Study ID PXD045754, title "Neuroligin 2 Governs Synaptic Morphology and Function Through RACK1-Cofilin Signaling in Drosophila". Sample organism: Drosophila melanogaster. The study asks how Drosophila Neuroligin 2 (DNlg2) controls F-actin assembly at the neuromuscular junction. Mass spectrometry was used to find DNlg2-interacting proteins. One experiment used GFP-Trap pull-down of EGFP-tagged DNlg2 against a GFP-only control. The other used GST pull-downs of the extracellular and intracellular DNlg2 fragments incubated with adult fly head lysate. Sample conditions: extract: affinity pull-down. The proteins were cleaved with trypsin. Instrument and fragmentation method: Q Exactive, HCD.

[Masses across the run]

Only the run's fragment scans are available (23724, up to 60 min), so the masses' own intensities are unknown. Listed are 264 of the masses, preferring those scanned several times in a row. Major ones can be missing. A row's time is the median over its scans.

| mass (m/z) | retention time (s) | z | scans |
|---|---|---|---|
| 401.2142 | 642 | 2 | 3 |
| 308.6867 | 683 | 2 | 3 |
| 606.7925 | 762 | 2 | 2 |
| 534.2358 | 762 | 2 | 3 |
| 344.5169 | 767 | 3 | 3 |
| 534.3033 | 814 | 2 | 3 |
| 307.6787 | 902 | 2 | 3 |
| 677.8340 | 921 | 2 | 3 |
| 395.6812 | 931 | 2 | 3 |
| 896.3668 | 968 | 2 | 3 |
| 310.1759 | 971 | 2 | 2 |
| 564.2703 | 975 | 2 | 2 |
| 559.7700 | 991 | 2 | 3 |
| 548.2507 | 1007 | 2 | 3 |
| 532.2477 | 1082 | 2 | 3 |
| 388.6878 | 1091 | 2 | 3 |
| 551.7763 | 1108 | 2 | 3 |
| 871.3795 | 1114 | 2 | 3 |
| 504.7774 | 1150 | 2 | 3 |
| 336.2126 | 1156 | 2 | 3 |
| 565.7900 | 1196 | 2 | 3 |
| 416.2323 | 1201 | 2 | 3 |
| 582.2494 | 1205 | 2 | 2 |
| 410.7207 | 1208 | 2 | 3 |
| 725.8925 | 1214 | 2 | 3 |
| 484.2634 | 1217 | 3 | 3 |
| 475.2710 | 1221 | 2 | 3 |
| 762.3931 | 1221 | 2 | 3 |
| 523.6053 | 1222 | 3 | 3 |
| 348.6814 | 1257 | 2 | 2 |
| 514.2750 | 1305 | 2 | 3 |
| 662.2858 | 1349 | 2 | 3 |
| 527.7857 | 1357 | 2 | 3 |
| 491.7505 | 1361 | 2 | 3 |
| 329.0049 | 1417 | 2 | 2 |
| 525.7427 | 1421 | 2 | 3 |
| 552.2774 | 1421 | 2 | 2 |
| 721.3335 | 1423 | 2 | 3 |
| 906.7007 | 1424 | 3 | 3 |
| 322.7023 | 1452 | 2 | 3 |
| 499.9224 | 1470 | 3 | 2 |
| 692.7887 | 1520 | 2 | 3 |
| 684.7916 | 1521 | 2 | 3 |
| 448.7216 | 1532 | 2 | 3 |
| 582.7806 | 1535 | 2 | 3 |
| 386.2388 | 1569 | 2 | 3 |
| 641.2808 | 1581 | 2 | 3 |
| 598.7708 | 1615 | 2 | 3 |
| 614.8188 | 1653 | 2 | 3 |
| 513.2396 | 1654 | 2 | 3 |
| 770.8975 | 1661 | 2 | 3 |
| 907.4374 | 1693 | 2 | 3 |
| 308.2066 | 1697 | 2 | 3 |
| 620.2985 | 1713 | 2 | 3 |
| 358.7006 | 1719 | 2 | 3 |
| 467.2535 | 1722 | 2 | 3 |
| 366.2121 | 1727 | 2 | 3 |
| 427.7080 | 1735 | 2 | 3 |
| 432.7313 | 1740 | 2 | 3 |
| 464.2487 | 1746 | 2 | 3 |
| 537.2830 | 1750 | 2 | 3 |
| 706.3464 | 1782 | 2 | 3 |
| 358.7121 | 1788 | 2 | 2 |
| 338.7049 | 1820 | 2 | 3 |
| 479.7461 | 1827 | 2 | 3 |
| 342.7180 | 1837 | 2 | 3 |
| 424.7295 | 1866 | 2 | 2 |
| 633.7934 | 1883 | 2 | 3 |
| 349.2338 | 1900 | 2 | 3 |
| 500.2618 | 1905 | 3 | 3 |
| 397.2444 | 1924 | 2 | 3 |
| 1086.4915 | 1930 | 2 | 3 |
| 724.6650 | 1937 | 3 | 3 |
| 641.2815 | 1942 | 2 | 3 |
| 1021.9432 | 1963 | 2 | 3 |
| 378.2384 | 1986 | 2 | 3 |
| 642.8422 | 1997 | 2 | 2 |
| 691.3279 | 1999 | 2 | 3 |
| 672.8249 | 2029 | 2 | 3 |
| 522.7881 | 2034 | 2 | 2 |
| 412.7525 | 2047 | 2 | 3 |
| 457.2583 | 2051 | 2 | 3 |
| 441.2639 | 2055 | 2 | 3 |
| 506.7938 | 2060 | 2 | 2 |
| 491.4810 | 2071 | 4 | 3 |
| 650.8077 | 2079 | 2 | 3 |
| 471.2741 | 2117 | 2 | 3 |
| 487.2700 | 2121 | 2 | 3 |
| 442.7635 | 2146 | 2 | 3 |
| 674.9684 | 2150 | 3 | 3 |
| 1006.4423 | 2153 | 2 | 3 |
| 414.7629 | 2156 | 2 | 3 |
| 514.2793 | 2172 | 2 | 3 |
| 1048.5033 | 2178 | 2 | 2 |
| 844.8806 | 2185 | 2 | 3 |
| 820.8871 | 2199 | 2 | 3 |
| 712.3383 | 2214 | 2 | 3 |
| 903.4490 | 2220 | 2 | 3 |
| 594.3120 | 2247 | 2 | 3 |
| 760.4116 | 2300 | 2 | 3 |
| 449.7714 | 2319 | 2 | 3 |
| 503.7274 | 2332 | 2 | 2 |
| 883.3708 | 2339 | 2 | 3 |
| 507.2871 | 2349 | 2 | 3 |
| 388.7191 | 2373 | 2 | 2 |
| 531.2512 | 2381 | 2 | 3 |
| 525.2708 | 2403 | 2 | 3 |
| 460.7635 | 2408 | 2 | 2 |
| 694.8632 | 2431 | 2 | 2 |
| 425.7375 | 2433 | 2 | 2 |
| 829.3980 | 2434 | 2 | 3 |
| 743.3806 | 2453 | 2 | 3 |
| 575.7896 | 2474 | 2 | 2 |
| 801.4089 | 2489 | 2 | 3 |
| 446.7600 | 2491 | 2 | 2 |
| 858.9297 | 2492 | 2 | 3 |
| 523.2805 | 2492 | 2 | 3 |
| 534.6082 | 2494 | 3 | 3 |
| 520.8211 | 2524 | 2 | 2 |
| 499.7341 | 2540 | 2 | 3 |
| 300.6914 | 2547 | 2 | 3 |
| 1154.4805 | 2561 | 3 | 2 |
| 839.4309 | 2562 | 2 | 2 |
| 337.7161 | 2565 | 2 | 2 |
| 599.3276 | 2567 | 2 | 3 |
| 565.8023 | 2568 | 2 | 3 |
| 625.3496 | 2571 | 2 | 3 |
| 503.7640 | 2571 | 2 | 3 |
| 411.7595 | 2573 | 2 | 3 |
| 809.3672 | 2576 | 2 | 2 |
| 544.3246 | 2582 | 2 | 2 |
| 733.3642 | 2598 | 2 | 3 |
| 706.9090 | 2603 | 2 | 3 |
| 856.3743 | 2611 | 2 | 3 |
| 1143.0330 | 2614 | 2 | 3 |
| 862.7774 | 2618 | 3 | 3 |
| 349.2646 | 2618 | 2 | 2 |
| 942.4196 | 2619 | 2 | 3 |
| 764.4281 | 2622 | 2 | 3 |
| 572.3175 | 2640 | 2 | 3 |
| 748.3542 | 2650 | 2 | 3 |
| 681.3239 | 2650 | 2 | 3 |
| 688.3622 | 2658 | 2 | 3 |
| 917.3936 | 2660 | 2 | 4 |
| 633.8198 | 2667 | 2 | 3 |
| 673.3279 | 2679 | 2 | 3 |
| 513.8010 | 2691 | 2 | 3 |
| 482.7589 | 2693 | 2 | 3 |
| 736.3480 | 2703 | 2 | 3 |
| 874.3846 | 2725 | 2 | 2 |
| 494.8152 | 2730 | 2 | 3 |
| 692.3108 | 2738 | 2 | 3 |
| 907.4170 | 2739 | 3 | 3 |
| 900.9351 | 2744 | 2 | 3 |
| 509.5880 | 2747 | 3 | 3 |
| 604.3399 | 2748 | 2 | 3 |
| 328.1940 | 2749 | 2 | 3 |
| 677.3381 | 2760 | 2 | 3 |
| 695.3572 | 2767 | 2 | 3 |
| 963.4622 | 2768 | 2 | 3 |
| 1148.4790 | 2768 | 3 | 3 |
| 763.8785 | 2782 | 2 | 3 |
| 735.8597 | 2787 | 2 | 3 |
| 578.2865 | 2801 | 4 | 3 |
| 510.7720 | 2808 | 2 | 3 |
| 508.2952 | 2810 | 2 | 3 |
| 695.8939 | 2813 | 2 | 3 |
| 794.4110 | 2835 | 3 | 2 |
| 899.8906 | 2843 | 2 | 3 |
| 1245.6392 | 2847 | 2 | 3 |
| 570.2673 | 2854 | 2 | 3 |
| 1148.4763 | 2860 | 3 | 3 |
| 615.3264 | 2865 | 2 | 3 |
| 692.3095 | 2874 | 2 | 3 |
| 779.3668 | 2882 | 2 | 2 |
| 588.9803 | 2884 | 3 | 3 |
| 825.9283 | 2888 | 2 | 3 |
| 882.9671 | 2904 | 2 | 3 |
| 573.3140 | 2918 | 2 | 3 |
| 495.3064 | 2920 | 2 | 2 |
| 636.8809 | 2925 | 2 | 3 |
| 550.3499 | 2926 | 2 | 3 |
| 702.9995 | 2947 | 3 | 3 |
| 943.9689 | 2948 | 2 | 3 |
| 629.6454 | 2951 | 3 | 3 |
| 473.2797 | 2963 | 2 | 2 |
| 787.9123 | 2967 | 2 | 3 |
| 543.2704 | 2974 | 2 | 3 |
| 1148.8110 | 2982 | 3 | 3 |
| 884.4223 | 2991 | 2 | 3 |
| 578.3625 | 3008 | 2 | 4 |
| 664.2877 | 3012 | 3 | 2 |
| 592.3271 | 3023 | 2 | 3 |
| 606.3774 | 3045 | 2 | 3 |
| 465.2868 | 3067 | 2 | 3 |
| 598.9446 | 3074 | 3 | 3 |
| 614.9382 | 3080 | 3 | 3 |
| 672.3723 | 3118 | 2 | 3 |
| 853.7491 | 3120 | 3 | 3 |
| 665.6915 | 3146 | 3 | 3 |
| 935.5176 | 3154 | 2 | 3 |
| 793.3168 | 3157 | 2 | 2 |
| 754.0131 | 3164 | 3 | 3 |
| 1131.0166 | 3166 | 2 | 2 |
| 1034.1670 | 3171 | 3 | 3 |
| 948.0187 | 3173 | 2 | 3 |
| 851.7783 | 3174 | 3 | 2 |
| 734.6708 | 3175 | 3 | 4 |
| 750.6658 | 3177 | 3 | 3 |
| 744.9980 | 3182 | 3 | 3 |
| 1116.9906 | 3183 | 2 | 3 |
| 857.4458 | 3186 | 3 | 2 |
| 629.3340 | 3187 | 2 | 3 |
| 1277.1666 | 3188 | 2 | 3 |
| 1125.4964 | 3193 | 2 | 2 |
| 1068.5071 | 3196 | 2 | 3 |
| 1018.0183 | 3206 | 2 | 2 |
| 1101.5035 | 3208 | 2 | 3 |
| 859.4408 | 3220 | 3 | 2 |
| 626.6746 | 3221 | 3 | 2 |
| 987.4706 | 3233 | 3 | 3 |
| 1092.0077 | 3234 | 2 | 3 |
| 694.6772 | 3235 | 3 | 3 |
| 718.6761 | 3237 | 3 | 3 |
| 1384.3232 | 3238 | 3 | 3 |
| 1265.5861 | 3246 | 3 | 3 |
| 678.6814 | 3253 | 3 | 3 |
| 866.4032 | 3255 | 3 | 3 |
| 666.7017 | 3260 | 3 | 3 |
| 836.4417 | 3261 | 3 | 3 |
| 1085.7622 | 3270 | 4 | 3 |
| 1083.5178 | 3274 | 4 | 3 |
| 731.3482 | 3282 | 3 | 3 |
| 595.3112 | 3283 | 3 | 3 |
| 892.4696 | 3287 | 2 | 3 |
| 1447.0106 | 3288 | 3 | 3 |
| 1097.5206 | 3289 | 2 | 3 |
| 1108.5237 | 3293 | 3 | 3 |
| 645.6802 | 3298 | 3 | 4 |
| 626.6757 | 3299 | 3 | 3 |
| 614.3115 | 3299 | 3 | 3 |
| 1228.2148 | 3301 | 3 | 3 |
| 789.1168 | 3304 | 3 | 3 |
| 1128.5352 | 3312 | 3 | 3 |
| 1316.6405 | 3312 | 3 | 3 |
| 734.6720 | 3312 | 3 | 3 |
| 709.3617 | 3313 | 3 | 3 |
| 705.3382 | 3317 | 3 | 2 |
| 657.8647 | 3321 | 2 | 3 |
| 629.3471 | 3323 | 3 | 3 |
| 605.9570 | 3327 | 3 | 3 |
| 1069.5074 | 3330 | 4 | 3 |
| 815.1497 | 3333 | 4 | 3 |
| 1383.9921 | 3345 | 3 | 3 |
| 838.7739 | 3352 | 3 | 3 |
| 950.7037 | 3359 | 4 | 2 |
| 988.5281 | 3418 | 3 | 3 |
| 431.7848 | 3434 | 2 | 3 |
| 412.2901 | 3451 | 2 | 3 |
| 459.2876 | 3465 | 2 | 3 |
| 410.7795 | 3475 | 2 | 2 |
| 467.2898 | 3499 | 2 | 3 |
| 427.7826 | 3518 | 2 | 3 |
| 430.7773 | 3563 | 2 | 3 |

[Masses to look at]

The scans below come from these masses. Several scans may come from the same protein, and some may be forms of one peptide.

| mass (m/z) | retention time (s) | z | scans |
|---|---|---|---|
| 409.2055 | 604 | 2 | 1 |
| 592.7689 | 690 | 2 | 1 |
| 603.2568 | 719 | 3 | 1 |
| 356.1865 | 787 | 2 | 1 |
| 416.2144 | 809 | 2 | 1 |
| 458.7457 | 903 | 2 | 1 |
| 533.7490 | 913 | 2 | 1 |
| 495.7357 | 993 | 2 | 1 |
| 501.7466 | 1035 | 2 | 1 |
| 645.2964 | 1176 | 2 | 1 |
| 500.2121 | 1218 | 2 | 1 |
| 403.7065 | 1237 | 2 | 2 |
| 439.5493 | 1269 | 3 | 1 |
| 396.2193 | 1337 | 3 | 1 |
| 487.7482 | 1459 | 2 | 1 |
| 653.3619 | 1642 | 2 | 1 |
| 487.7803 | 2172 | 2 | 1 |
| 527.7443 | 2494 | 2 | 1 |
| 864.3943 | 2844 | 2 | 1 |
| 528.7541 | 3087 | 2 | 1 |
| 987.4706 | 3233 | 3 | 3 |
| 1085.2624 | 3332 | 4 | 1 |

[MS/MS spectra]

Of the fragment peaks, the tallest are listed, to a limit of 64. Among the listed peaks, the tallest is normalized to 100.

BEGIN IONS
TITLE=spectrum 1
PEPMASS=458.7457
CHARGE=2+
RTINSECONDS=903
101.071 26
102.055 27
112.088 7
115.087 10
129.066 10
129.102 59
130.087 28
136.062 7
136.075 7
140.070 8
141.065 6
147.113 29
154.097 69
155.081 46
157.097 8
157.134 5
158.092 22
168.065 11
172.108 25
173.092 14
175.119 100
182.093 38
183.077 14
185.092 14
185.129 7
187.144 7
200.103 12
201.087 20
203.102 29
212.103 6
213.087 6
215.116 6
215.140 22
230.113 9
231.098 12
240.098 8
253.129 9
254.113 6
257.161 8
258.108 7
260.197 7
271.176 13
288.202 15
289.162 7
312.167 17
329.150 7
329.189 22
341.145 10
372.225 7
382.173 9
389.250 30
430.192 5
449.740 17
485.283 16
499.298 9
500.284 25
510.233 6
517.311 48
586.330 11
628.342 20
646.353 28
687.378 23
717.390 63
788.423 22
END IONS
Rank 1: QAAEQTLR
Estimated confidence: confident, 99%
Peak labels: {"a1": 101.07, "Imm-E": 102.06, "Imm-R-NH3": 112.09, "y1-NH3": 158.09, "a2": 172.11, "internal AE-CO": 173.09, "y1": 175.12, "b2-H2O": 182.09, "b2-NH3": 183.08, "internal TL-CO": 187.14, "b2": 200.10, "internal AE": 201.09, "internal QT-H2O": 212.10, "internal TL": 215.14, "internal QT": 230.11, "internal EQ-H2O": 240.10, "b3-H2O": 253.13, "b3-NH3": 254.11, "internal EQ": 258.11, "y2-NH3": 271.18, "y2": 288.20, "y3-NH3": 372.23, "b4-H2O": 382.17, "y3": 389.25, "internal AEQT": 430.19, "parent-H2O++": 449.74, "y4-H2O": 499.30, "y4-NH3": 500.28, "b5-H2O": 510.23, "y4": 517.31, "y5-H2O": 628.34, "y5": 646.35, "y6": 717.39, "y7": 788.42}

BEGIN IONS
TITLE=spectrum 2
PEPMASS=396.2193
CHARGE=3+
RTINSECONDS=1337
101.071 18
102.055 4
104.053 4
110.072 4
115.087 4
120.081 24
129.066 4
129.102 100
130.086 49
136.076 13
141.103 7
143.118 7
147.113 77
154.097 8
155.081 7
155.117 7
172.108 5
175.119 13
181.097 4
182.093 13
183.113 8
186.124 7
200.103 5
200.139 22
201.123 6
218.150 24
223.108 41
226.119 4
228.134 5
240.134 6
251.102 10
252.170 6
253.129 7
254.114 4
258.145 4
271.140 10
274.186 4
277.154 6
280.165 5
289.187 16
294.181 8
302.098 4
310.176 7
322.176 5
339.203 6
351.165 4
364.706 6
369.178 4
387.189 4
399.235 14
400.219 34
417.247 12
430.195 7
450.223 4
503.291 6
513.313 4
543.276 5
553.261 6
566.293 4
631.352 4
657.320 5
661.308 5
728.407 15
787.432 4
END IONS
Rank 1: NLKEDGIQAAK
Estimated confidence: confident, 99%
Peak labels: {"Imm-Q": 101.07, "Imm-E": 102.06, "y1-H2O": 129.10, "y1-NH3": 130.09, "y1": 147.11, "a2": 200.14, "y2-NH3": 201.12, "y2": 218.15, "b2": 228.13, "internal QAA": 271.14, "y3": 289.19, "y6++": 294.18, "internal EDG": 302.10, "b3-NH3": 339.20, "y4-H2O": 399.24, "y4-NH3": 400.22, "y4": 417.25, "internal KEDG": 430.20, "b6": 657.32}

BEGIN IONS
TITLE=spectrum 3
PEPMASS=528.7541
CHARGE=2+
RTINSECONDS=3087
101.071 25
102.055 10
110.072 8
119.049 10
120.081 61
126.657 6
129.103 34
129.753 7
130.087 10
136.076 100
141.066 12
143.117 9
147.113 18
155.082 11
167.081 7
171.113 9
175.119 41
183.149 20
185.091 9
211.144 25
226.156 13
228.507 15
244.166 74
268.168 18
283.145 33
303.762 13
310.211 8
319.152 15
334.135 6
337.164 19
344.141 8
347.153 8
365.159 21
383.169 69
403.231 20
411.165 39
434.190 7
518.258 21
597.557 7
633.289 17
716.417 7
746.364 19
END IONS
Rank 1: YFLDDLDR
Estimated confidence: probable, 90%
Peak labels: {"Imm-F": 120.08, "Imm-Y": 136.08, "y1": 175.12, "a2": 283.15, "y3": 403.23, "y4": 518.26, "y5": 633.29, "y6": 746.36}

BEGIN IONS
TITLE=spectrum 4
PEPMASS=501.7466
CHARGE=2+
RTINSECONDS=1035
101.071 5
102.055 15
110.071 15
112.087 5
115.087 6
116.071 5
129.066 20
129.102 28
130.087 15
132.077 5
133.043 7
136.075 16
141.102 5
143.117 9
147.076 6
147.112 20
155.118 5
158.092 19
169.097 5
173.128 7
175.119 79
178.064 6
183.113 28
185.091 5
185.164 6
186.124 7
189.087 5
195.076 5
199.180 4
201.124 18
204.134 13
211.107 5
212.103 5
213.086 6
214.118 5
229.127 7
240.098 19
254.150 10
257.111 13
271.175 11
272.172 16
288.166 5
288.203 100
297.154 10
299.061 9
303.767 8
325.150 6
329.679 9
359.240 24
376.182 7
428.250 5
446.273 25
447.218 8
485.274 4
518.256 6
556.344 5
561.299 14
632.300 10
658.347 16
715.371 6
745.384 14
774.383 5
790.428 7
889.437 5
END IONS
Rank 1: EQSPDGTLR
Estimated confidence: confident, 99%
Peak labels: {"Imm-Q": 101.07, "a1": 102.06, "Imm-R-NH3": 112.09, "y1-NH3": 158.09, "y1": 175.12, "internal SP": 185.09, "internal PD": 213.09, "b2-H2O": 240.10, "y2-NH3": 271.18, "y2": 288.20, "y6++": 329.68, "y4": 446.27, "y5": 561.30, "y6": 658.35, "y7": 745.38}

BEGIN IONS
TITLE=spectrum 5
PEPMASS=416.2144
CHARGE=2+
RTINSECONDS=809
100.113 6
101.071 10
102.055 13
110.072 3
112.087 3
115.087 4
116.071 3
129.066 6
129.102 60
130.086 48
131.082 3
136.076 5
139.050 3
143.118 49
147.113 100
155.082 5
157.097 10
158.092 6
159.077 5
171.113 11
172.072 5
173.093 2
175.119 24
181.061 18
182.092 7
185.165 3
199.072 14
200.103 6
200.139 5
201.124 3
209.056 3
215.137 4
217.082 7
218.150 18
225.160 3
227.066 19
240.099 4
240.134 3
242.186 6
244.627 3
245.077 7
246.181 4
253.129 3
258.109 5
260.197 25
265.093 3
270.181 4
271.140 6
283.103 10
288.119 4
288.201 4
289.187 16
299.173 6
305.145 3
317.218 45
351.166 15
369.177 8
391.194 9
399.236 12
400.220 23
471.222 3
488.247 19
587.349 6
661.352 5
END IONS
Relative to scan 2, the neutral mass is about 355.22 Da lighter. Shared peaks include scan 2's y1, y2 and y3.
Rank 1: EDGIQAAK
Estimated confidence: confident, 98%
Peak labels: {"Imm-Q": 101.07, "a1": 102.06, "y1-H2O": 129.10, "y1-NH3": 130.09, "y1": 147.11, "y2-H2O": 200.14, "y2-NH3": 201.12, "a2": 217.08, "y2": 218.15, "b2-H2O": 227.07, "b2": 245.08, "internal QAA": 271.14, "y3": 289.19, "internal GIQ": 299.17, "y4-H2O": 399.24, "y4-NH3": 400.22, "y6": 587.35}

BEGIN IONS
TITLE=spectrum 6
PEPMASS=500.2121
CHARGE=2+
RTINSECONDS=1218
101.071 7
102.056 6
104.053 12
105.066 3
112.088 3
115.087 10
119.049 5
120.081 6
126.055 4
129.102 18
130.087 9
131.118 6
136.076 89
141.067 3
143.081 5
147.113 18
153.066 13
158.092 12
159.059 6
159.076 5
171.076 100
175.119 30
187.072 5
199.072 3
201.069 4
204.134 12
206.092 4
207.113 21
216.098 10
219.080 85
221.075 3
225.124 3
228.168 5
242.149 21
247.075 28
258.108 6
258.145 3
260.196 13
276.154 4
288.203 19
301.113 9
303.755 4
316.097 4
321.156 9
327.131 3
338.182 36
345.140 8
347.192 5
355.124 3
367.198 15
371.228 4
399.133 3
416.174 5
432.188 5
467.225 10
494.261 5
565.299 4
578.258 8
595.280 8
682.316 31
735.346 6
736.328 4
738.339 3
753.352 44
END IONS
Rank 1: DMASQEYR
Estimated confidence: confident, 99%
Peak labels: {"Imm-Q": 101.07, "Imm-E": 102.06, "Imm-M": 104.05, "Imm-R-NH3": 112.09, "Imm-Y": 136.08, "internal AS-H2O": 141.07, "y1-NH3": 158.09, "internal AS": 159.08, "y1": 175.12, "internal SQ": 216.10, "a2": 219.08, "b2": 247.08, "internal QE": 258.11, "y2-NH3": 321.16, "internal SQE-H2O": 327.13, "y2": 338.18, "internal SQE": 345.14, "y3": 467.23, "y4-NH3": 578.26, "y4": 595.28, "y5": 682.32, "y6-H2O": 735.35, "y6-NH3": 736.33, "y6": 753.35}

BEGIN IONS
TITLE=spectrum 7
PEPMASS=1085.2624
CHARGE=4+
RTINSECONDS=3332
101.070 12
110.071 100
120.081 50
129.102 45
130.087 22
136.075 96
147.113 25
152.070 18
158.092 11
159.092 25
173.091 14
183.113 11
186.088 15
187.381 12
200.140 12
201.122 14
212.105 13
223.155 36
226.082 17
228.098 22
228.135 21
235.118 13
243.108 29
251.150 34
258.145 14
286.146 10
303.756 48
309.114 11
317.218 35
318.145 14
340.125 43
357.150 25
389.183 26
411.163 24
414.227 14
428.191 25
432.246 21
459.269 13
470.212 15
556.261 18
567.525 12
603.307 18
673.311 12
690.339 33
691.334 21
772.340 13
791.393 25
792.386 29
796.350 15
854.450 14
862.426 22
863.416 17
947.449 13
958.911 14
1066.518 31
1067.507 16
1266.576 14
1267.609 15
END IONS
Rank 1: not identified

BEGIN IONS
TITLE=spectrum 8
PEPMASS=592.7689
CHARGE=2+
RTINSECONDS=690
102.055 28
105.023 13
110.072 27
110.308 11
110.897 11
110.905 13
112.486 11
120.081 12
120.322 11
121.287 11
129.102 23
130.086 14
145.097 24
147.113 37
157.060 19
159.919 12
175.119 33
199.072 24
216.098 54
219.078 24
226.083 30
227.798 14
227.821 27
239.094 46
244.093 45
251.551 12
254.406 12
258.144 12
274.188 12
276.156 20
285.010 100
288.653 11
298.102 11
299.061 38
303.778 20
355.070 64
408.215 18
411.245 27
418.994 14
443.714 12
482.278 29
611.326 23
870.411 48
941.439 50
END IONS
Rank 1: NEAGSDEAHVR
Estimated confidence: confident, 99%
Peak labels: {"Imm-E": 102.06, "Imm-H": 110.07, "y1": 175.12, "a2": 216.10, "b2-H2O": 226.08, "b2": 244.09, "y2": 274.19, "b3-NH3": 298.10, "y3": 411.25, "y4": 482.28, "y5": 611.33, "y8": 870.41, "y9": 941.44}

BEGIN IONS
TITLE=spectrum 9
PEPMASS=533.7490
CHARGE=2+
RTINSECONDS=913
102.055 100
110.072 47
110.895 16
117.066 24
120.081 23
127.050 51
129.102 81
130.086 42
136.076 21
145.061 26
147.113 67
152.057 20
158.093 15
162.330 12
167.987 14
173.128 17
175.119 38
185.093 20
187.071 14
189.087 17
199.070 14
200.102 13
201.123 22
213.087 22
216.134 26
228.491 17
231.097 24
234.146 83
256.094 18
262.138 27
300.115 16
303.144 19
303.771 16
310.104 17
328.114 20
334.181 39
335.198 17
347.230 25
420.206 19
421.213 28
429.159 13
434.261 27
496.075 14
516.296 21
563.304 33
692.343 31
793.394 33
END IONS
Rank 1: GSETEESLSK
Estimated confidence: confident, 99%
Peak labels: {"Imm-E": 102.06, "a2": 117.07, "b2-H2O": 127.05, "y1-H2O": 129.10, "y1-NH3": 130.09, "b2": 145.06, "y1": 147.11, "y2-H2O": 216.13, "y2": 234.15, "b3-H2O": 256.09, "y3": 347.23, "y4": 434.26, "y5": 563.30, "y6": 692.34, "y7": 793.39}

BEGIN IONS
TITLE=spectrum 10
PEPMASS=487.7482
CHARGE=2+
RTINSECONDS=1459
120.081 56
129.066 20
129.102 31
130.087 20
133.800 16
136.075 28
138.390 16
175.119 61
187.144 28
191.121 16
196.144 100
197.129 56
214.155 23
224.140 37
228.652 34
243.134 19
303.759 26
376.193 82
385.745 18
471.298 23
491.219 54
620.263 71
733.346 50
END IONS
Rank 1: QLLEDSNR
Estimated confidence: confident, 99%
Peak labels: {"y1": 175.12, "a2": 214.16, "b2-H2O": 224.14, "internal LE": 243.13, "y3": 376.19, "y4": 491.22, "y5": 620.26, "y6": 733.35}

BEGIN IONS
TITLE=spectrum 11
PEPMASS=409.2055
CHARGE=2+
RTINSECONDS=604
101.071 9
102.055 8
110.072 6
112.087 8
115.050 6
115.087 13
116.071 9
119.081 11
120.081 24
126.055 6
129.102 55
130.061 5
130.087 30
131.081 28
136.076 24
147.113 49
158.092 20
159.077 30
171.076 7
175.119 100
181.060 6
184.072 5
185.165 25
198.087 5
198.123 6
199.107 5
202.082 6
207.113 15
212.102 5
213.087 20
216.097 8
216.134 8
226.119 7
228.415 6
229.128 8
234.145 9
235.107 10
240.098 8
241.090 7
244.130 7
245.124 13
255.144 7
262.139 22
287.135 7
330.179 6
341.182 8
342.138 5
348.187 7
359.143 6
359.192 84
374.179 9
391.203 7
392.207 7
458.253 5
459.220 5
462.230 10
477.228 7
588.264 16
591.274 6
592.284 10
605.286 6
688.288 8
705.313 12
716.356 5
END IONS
Rank 1: TGGSGVPDK
Estimated confidence: confident, 99%
Peak labels: {"y1-H2O": 129.10, "y1-NH3": 130.09, "a2": 131.08, "y1": 147.11, "b2": 159.08, "internal GGS-H2O": 184.07, "b3-H2O": 198.09, "internal GGS": 202.08, "b3": 216.10, "y2-H2O": 244.13, "y2": 262.14, "y3-H2O": 341.18, "b5-H2O": 342.14, "y3": 359.19, "b6": 459.22, "y8": 716.36}

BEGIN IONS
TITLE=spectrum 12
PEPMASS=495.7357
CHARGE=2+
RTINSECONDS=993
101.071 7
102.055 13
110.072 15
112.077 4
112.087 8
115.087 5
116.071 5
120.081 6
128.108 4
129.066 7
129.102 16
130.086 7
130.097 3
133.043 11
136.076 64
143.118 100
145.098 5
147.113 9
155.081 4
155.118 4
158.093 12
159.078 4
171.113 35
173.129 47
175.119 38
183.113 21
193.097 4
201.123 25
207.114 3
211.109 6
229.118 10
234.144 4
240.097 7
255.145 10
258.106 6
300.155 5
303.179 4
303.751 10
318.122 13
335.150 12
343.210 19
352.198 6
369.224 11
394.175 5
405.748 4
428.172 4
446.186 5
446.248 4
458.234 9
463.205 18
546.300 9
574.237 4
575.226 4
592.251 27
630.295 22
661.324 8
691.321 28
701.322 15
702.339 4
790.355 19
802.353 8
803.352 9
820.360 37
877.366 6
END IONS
Rank 1: AVEVEQC(+57.02)R
Estimated confidence: confident, 99%
Peak labels: {"Imm-Q": 101.07, "Imm-E": 102.06, "Imm-R-NH3": 112.09, "Imm-C(cam)": 133.04, "a2": 143.12, "y1-NH3": 158.09, "b2": 171.11, "y1": 175.12, "internal VE-CO": 201.12, "internal VE-H2O": 211.11, "internal VE": 229.12, "internal EQ-H2O": 240.10, "internal EQ": 258.11, "b3": 300.16, "y2-NH3": 318.12, "y2": 335.15, "y3-NH3": 446.19, "y3": 463.21, "y4-H2O": 574.24, "y4-NH3": 575.23, "y4": 592.25, "y5": 691.32, "y6-H2O": 802.35, "y6": 820.36}

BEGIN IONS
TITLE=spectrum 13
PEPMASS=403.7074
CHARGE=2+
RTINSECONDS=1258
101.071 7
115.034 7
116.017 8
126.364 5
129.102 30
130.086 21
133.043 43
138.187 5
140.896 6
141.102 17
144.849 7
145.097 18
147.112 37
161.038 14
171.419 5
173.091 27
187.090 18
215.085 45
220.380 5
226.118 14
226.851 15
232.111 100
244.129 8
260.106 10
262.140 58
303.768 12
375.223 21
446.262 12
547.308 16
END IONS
Rank 1: C(+57.02)VTALDK
Estimated confidence: confident, 99%
Peak labels: {"y1-H2O": 129.10, "y1-NH3": 130.09, "a1": 133.04, "internal TA-CO": 145.10, "y1": 147.11, "internal TA": 173.09, "a2": 232.11, "y2-H2O": 244.13, "b2": 260.11, "y2": 262.14, "y3": 375.22, "y4": 446.26, "y5": 547.31}

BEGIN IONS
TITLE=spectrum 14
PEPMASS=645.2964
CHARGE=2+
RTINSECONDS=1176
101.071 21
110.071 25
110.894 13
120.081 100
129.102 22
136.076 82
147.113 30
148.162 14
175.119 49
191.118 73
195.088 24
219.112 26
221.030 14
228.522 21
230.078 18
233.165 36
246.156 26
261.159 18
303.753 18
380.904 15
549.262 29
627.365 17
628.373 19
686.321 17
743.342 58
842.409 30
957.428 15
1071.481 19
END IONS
Rank 1: AFNDVGHSSEAR
Estimated confidence: confident, 99%
Peak labels: {"Imm-H": 110.07, "Imm-F": 120.08, "y1": 175.12, "a2": 191.12, "internal GH": 195.09, "b2": 219.11, "internal ND": 230.08, "y2": 246.16, "y5": 549.26, "y6": 686.32, "y7": 743.34, "y8": 842.41, "y9": 957.43, "y10": 1071.48}

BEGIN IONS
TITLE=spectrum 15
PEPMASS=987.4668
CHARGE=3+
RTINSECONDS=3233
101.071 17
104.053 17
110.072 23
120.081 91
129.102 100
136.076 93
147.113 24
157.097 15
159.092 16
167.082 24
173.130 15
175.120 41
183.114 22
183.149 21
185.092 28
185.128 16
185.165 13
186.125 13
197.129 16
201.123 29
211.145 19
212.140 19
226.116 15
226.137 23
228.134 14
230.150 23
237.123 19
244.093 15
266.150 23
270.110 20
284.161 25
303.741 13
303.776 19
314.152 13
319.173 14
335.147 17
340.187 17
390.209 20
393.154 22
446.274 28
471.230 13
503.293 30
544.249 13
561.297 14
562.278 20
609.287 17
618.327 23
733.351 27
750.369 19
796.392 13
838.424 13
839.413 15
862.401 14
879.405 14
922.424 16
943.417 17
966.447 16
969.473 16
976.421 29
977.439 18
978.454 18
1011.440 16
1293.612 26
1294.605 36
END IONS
Rank 1: no reliable match

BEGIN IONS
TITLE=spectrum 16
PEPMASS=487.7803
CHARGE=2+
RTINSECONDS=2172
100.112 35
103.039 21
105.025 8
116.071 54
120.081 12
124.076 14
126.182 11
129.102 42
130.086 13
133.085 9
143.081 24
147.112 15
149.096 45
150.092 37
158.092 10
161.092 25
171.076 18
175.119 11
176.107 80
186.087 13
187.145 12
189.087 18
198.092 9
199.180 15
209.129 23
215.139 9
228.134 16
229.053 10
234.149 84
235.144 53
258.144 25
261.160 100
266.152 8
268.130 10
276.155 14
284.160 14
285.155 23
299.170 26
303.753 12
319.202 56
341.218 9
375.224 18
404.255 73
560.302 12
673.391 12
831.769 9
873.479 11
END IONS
Rank 1: STLINAVEK
Estimated confidence: confident, 99%
Peak labels: {"y1-H2O": 129.10, "y1-NH3": 130.09, "y1": 147.11, "a2": 161.09, "b2-H2O": 171.08, "b2": 189.09, "y2-H2O": 258.14, "y2": 276.16, "b3-H2O": 284.16, "y3": 375.22, "y5": 560.30, "y6": 673.39}

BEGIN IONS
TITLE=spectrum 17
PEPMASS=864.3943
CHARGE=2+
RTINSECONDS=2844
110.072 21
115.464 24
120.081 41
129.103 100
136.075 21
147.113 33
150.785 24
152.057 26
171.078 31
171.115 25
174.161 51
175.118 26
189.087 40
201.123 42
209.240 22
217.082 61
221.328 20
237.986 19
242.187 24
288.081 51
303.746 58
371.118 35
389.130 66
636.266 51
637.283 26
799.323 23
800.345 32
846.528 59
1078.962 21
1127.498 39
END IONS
Rank 1: TDGDLVTLNYGGDMEK
Estimated confidence: probable, 90%
Peak labels: {"y1-H2O": 129.10, "Imm-Y": 136.08, "y1": 147.11, "a2": 189.09, "b2": 217.08, "internal DGD": 288.08, "b4-H2O": 371.12, "b4": 389.13, "y6": 636.27, "y7": 799.32, "y10": 1127.50}

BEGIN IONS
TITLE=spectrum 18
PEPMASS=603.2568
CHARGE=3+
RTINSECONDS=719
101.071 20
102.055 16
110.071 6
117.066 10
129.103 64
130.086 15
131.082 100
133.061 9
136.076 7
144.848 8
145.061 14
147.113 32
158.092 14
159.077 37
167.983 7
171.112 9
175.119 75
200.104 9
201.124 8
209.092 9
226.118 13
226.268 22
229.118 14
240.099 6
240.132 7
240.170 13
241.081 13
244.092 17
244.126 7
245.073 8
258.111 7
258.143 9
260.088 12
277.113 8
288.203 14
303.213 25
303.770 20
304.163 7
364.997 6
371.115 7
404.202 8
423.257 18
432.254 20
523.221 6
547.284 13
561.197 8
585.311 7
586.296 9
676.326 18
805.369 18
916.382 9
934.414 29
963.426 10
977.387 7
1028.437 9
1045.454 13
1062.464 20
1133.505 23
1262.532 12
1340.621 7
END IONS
Rank 1: SASGDQEAQEEEDEKR
Estimated confidence: confident, 99%
Peak labels: {"Imm-Q": 101.07, "Imm-E": 102.06, "internal SG-CO": 117.07, "a2": 131.08, "internal SG": 145.06, "y1-NH3": 158.09, "b2": 159.08, "y1": 175.12, "internal AQ": 200.10, "internal QE-H2O": 240.10, "internal DQ": 244.09, "internal QE": 258.11, "internal EK": 258.14, "internal SGD": 260.09, "y2": 303.21, "y3": 432.25, "y8-NH3++": 523.22, "y4": 547.28, "y5": 676.33, "y6": 805.37, "y7": 934.41, "y8-NH3": 1045.45, "y8": 1062.46, "y9": 1133.51}

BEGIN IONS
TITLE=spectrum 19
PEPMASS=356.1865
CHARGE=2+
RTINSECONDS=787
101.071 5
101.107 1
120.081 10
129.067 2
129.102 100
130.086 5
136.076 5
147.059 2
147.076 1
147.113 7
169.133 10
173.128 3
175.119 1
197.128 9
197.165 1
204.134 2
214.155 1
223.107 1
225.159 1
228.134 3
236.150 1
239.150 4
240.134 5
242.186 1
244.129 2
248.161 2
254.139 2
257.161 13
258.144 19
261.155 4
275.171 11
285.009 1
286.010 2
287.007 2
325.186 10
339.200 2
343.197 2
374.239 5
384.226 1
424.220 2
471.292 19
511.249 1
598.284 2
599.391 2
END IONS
Rank 1: LSSYGGK
Estimated confidence: probable, 90%
Peak labels: {"Imm-K": 101.11, "y1-H2O": 129.10, "y1-NH3": 130.09, "Imm-Y": 136.08, "y1": 147.11, "a2": 173.13, "y2": 204.13, "y3-NH3": 244.13, "y3": 261.16, "y4": 424.22, "y5": 511.25, "y6": 598.28}

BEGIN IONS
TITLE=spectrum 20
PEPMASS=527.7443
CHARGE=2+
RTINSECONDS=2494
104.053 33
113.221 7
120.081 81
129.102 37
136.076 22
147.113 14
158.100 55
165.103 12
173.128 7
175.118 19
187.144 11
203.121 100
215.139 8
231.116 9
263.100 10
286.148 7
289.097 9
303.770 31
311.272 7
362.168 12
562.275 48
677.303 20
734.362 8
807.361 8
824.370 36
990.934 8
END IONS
Rank 1: MVFDVC(+57.02)QR
Estimated confidence: confident, 98%
Peak labels: {"Imm-M": 104.05, "Imm-F": 120.08, "y1": 175.12, "a2": 203.12, "b2": 231.12, "internal FD": 263.10, "y2-NH3": 286.15, "internal C(+57.02)Q": 289.10, "internal VFD": 362.17, "y4": 562.28, "y5": 677.30, "y6": 824.37}

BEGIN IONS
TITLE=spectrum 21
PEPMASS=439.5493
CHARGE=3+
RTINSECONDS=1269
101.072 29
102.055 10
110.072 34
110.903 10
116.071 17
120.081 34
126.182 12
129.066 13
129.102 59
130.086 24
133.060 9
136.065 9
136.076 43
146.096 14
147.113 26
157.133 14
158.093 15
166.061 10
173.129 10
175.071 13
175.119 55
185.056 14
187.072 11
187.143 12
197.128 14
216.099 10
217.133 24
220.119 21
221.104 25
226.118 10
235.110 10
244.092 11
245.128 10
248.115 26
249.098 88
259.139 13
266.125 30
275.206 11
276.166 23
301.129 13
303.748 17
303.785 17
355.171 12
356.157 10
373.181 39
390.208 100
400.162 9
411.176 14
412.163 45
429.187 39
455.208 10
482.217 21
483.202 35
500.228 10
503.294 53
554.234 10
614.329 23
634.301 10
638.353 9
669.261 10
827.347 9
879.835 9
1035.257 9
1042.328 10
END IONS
Rank 1: QHYAADQINTR
Estimated confidence: confident, 99%
Peak labels: {"a1": 101.07, "Imm-H": 110.07, "Imm-Y": 136.08, "y1-NH3": 158.09, "y1": 175.12, "internal AD": 187.07, "internal NT": 216.10, "internal YA": 235.11, "internal DQ": 244.09, "b2-H2O": 248.12, "b2-NH3": 249.10, "y2-NH3": 259.14, "b2": 266.13, "y2": 276.17, "internal HY": 301.13, "y3-NH3": 373.18, "y3": 390.21, "b3-H2O": 411.18, "b3-NH3": 412.16, "b3": 429.19, "b8-H2O++": 455.21, "b4-H2O": 482.22, "b4-NH3": 483.20, "b4": 500.23, "y4": 503.29, "b5-NH3": 554.23, "y5-NH3": 614.33, "b6-NH3": 669.26}

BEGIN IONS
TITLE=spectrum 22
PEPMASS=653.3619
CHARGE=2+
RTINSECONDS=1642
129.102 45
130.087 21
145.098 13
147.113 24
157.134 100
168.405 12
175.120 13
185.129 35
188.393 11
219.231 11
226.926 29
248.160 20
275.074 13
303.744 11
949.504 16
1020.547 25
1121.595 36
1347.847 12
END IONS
Rank 1: AITAADRPYVTK
Estimated confidence: probable, 90%
Peak labels: {"y1-H2O": 129.10, "y1-NH3": 130.09, "y1": 147.11, "a2": 157.13, "b2": 185.13, "y2": 248.16, "y8": 949.50, "y9": 1020.55, "y10": 1121.60}

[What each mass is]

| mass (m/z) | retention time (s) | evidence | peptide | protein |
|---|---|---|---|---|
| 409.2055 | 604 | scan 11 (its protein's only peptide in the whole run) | TGGSGVPDK | Ivd (rests on one peptide) |
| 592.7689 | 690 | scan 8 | NEAGSDEAHVR | trol |
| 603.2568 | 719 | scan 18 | SASGDQEAQEEEDEKR | mino |
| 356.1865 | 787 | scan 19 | LSSYGGK | trol |
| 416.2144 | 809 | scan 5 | EDGIQAAK | Galphao |
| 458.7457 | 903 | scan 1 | QAAEQTLR | mino |
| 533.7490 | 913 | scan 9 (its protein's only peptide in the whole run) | GSETEESLSK | oya (rests on one peptide) |
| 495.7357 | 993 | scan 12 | AVEVEQC(+57.02)R | trol |
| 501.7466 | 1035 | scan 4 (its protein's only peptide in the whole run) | EQSPDGTLR | shot (rests on one peptide) |
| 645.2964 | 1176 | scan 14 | AFNDVGHSSEAR | Cytochrome b5 (D2NUJ7) |
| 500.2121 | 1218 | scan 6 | DMASQEYR | alpha-Spec |
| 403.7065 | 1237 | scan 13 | C(+57.02)VTALDK | Pax |
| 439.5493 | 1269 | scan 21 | QHYAADQINTR | alpha-Spec |
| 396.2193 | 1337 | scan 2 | NLKEDGIQAAK | Galphao |
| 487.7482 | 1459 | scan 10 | QLLEDSNR | alpha-Spec |
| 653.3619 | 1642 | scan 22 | AITAADRPYVTK | alpha-Spec |
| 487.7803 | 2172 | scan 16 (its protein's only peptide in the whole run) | STLINAVEK | P5cr (rests on one peptide) |
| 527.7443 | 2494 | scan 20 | MVFDVC(+57.02)QR | Galphao |
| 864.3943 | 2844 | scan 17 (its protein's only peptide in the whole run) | TDGDLVTLNYGGDMEK | Endoplasmic reticulum lectin 1 (Q9VKC7) (rests on one peptide) |
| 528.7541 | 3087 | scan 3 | YFLDDLDR | Galphao |
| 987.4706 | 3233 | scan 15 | not assigned | - |
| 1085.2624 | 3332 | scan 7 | not assigned | - |

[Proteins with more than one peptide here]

- Scans 1 and 18: 2 peptides of BcDNA.GH07066 (mino, Q9Y137). These scans cover residues 149-156 and 171-186 of its 850 residues.
- Scans 2, 3, 5 and 20: 4 peptides of G protein alpha o subunit (Galphao, P16378). These scans cover residues 22-32, 106-113 and 155-162 of its 354 residues.
- Scans 6, 10, 21 and 22: 4 peptides of Spectrin alpha chain (alpha-Spec, P13395). These scans cover residues 200-207, 570-577, 645-655 and 2357-2368 of its 2415 residues.
- Scans 8, 12 and 19: 3 peptides of Terribly reduced optic lobes, isoform BD (trol, A0ACD4DAU3). These scans cover residues 2125-2131, 2245-2252 and 3240-3250 of its 4489 residues.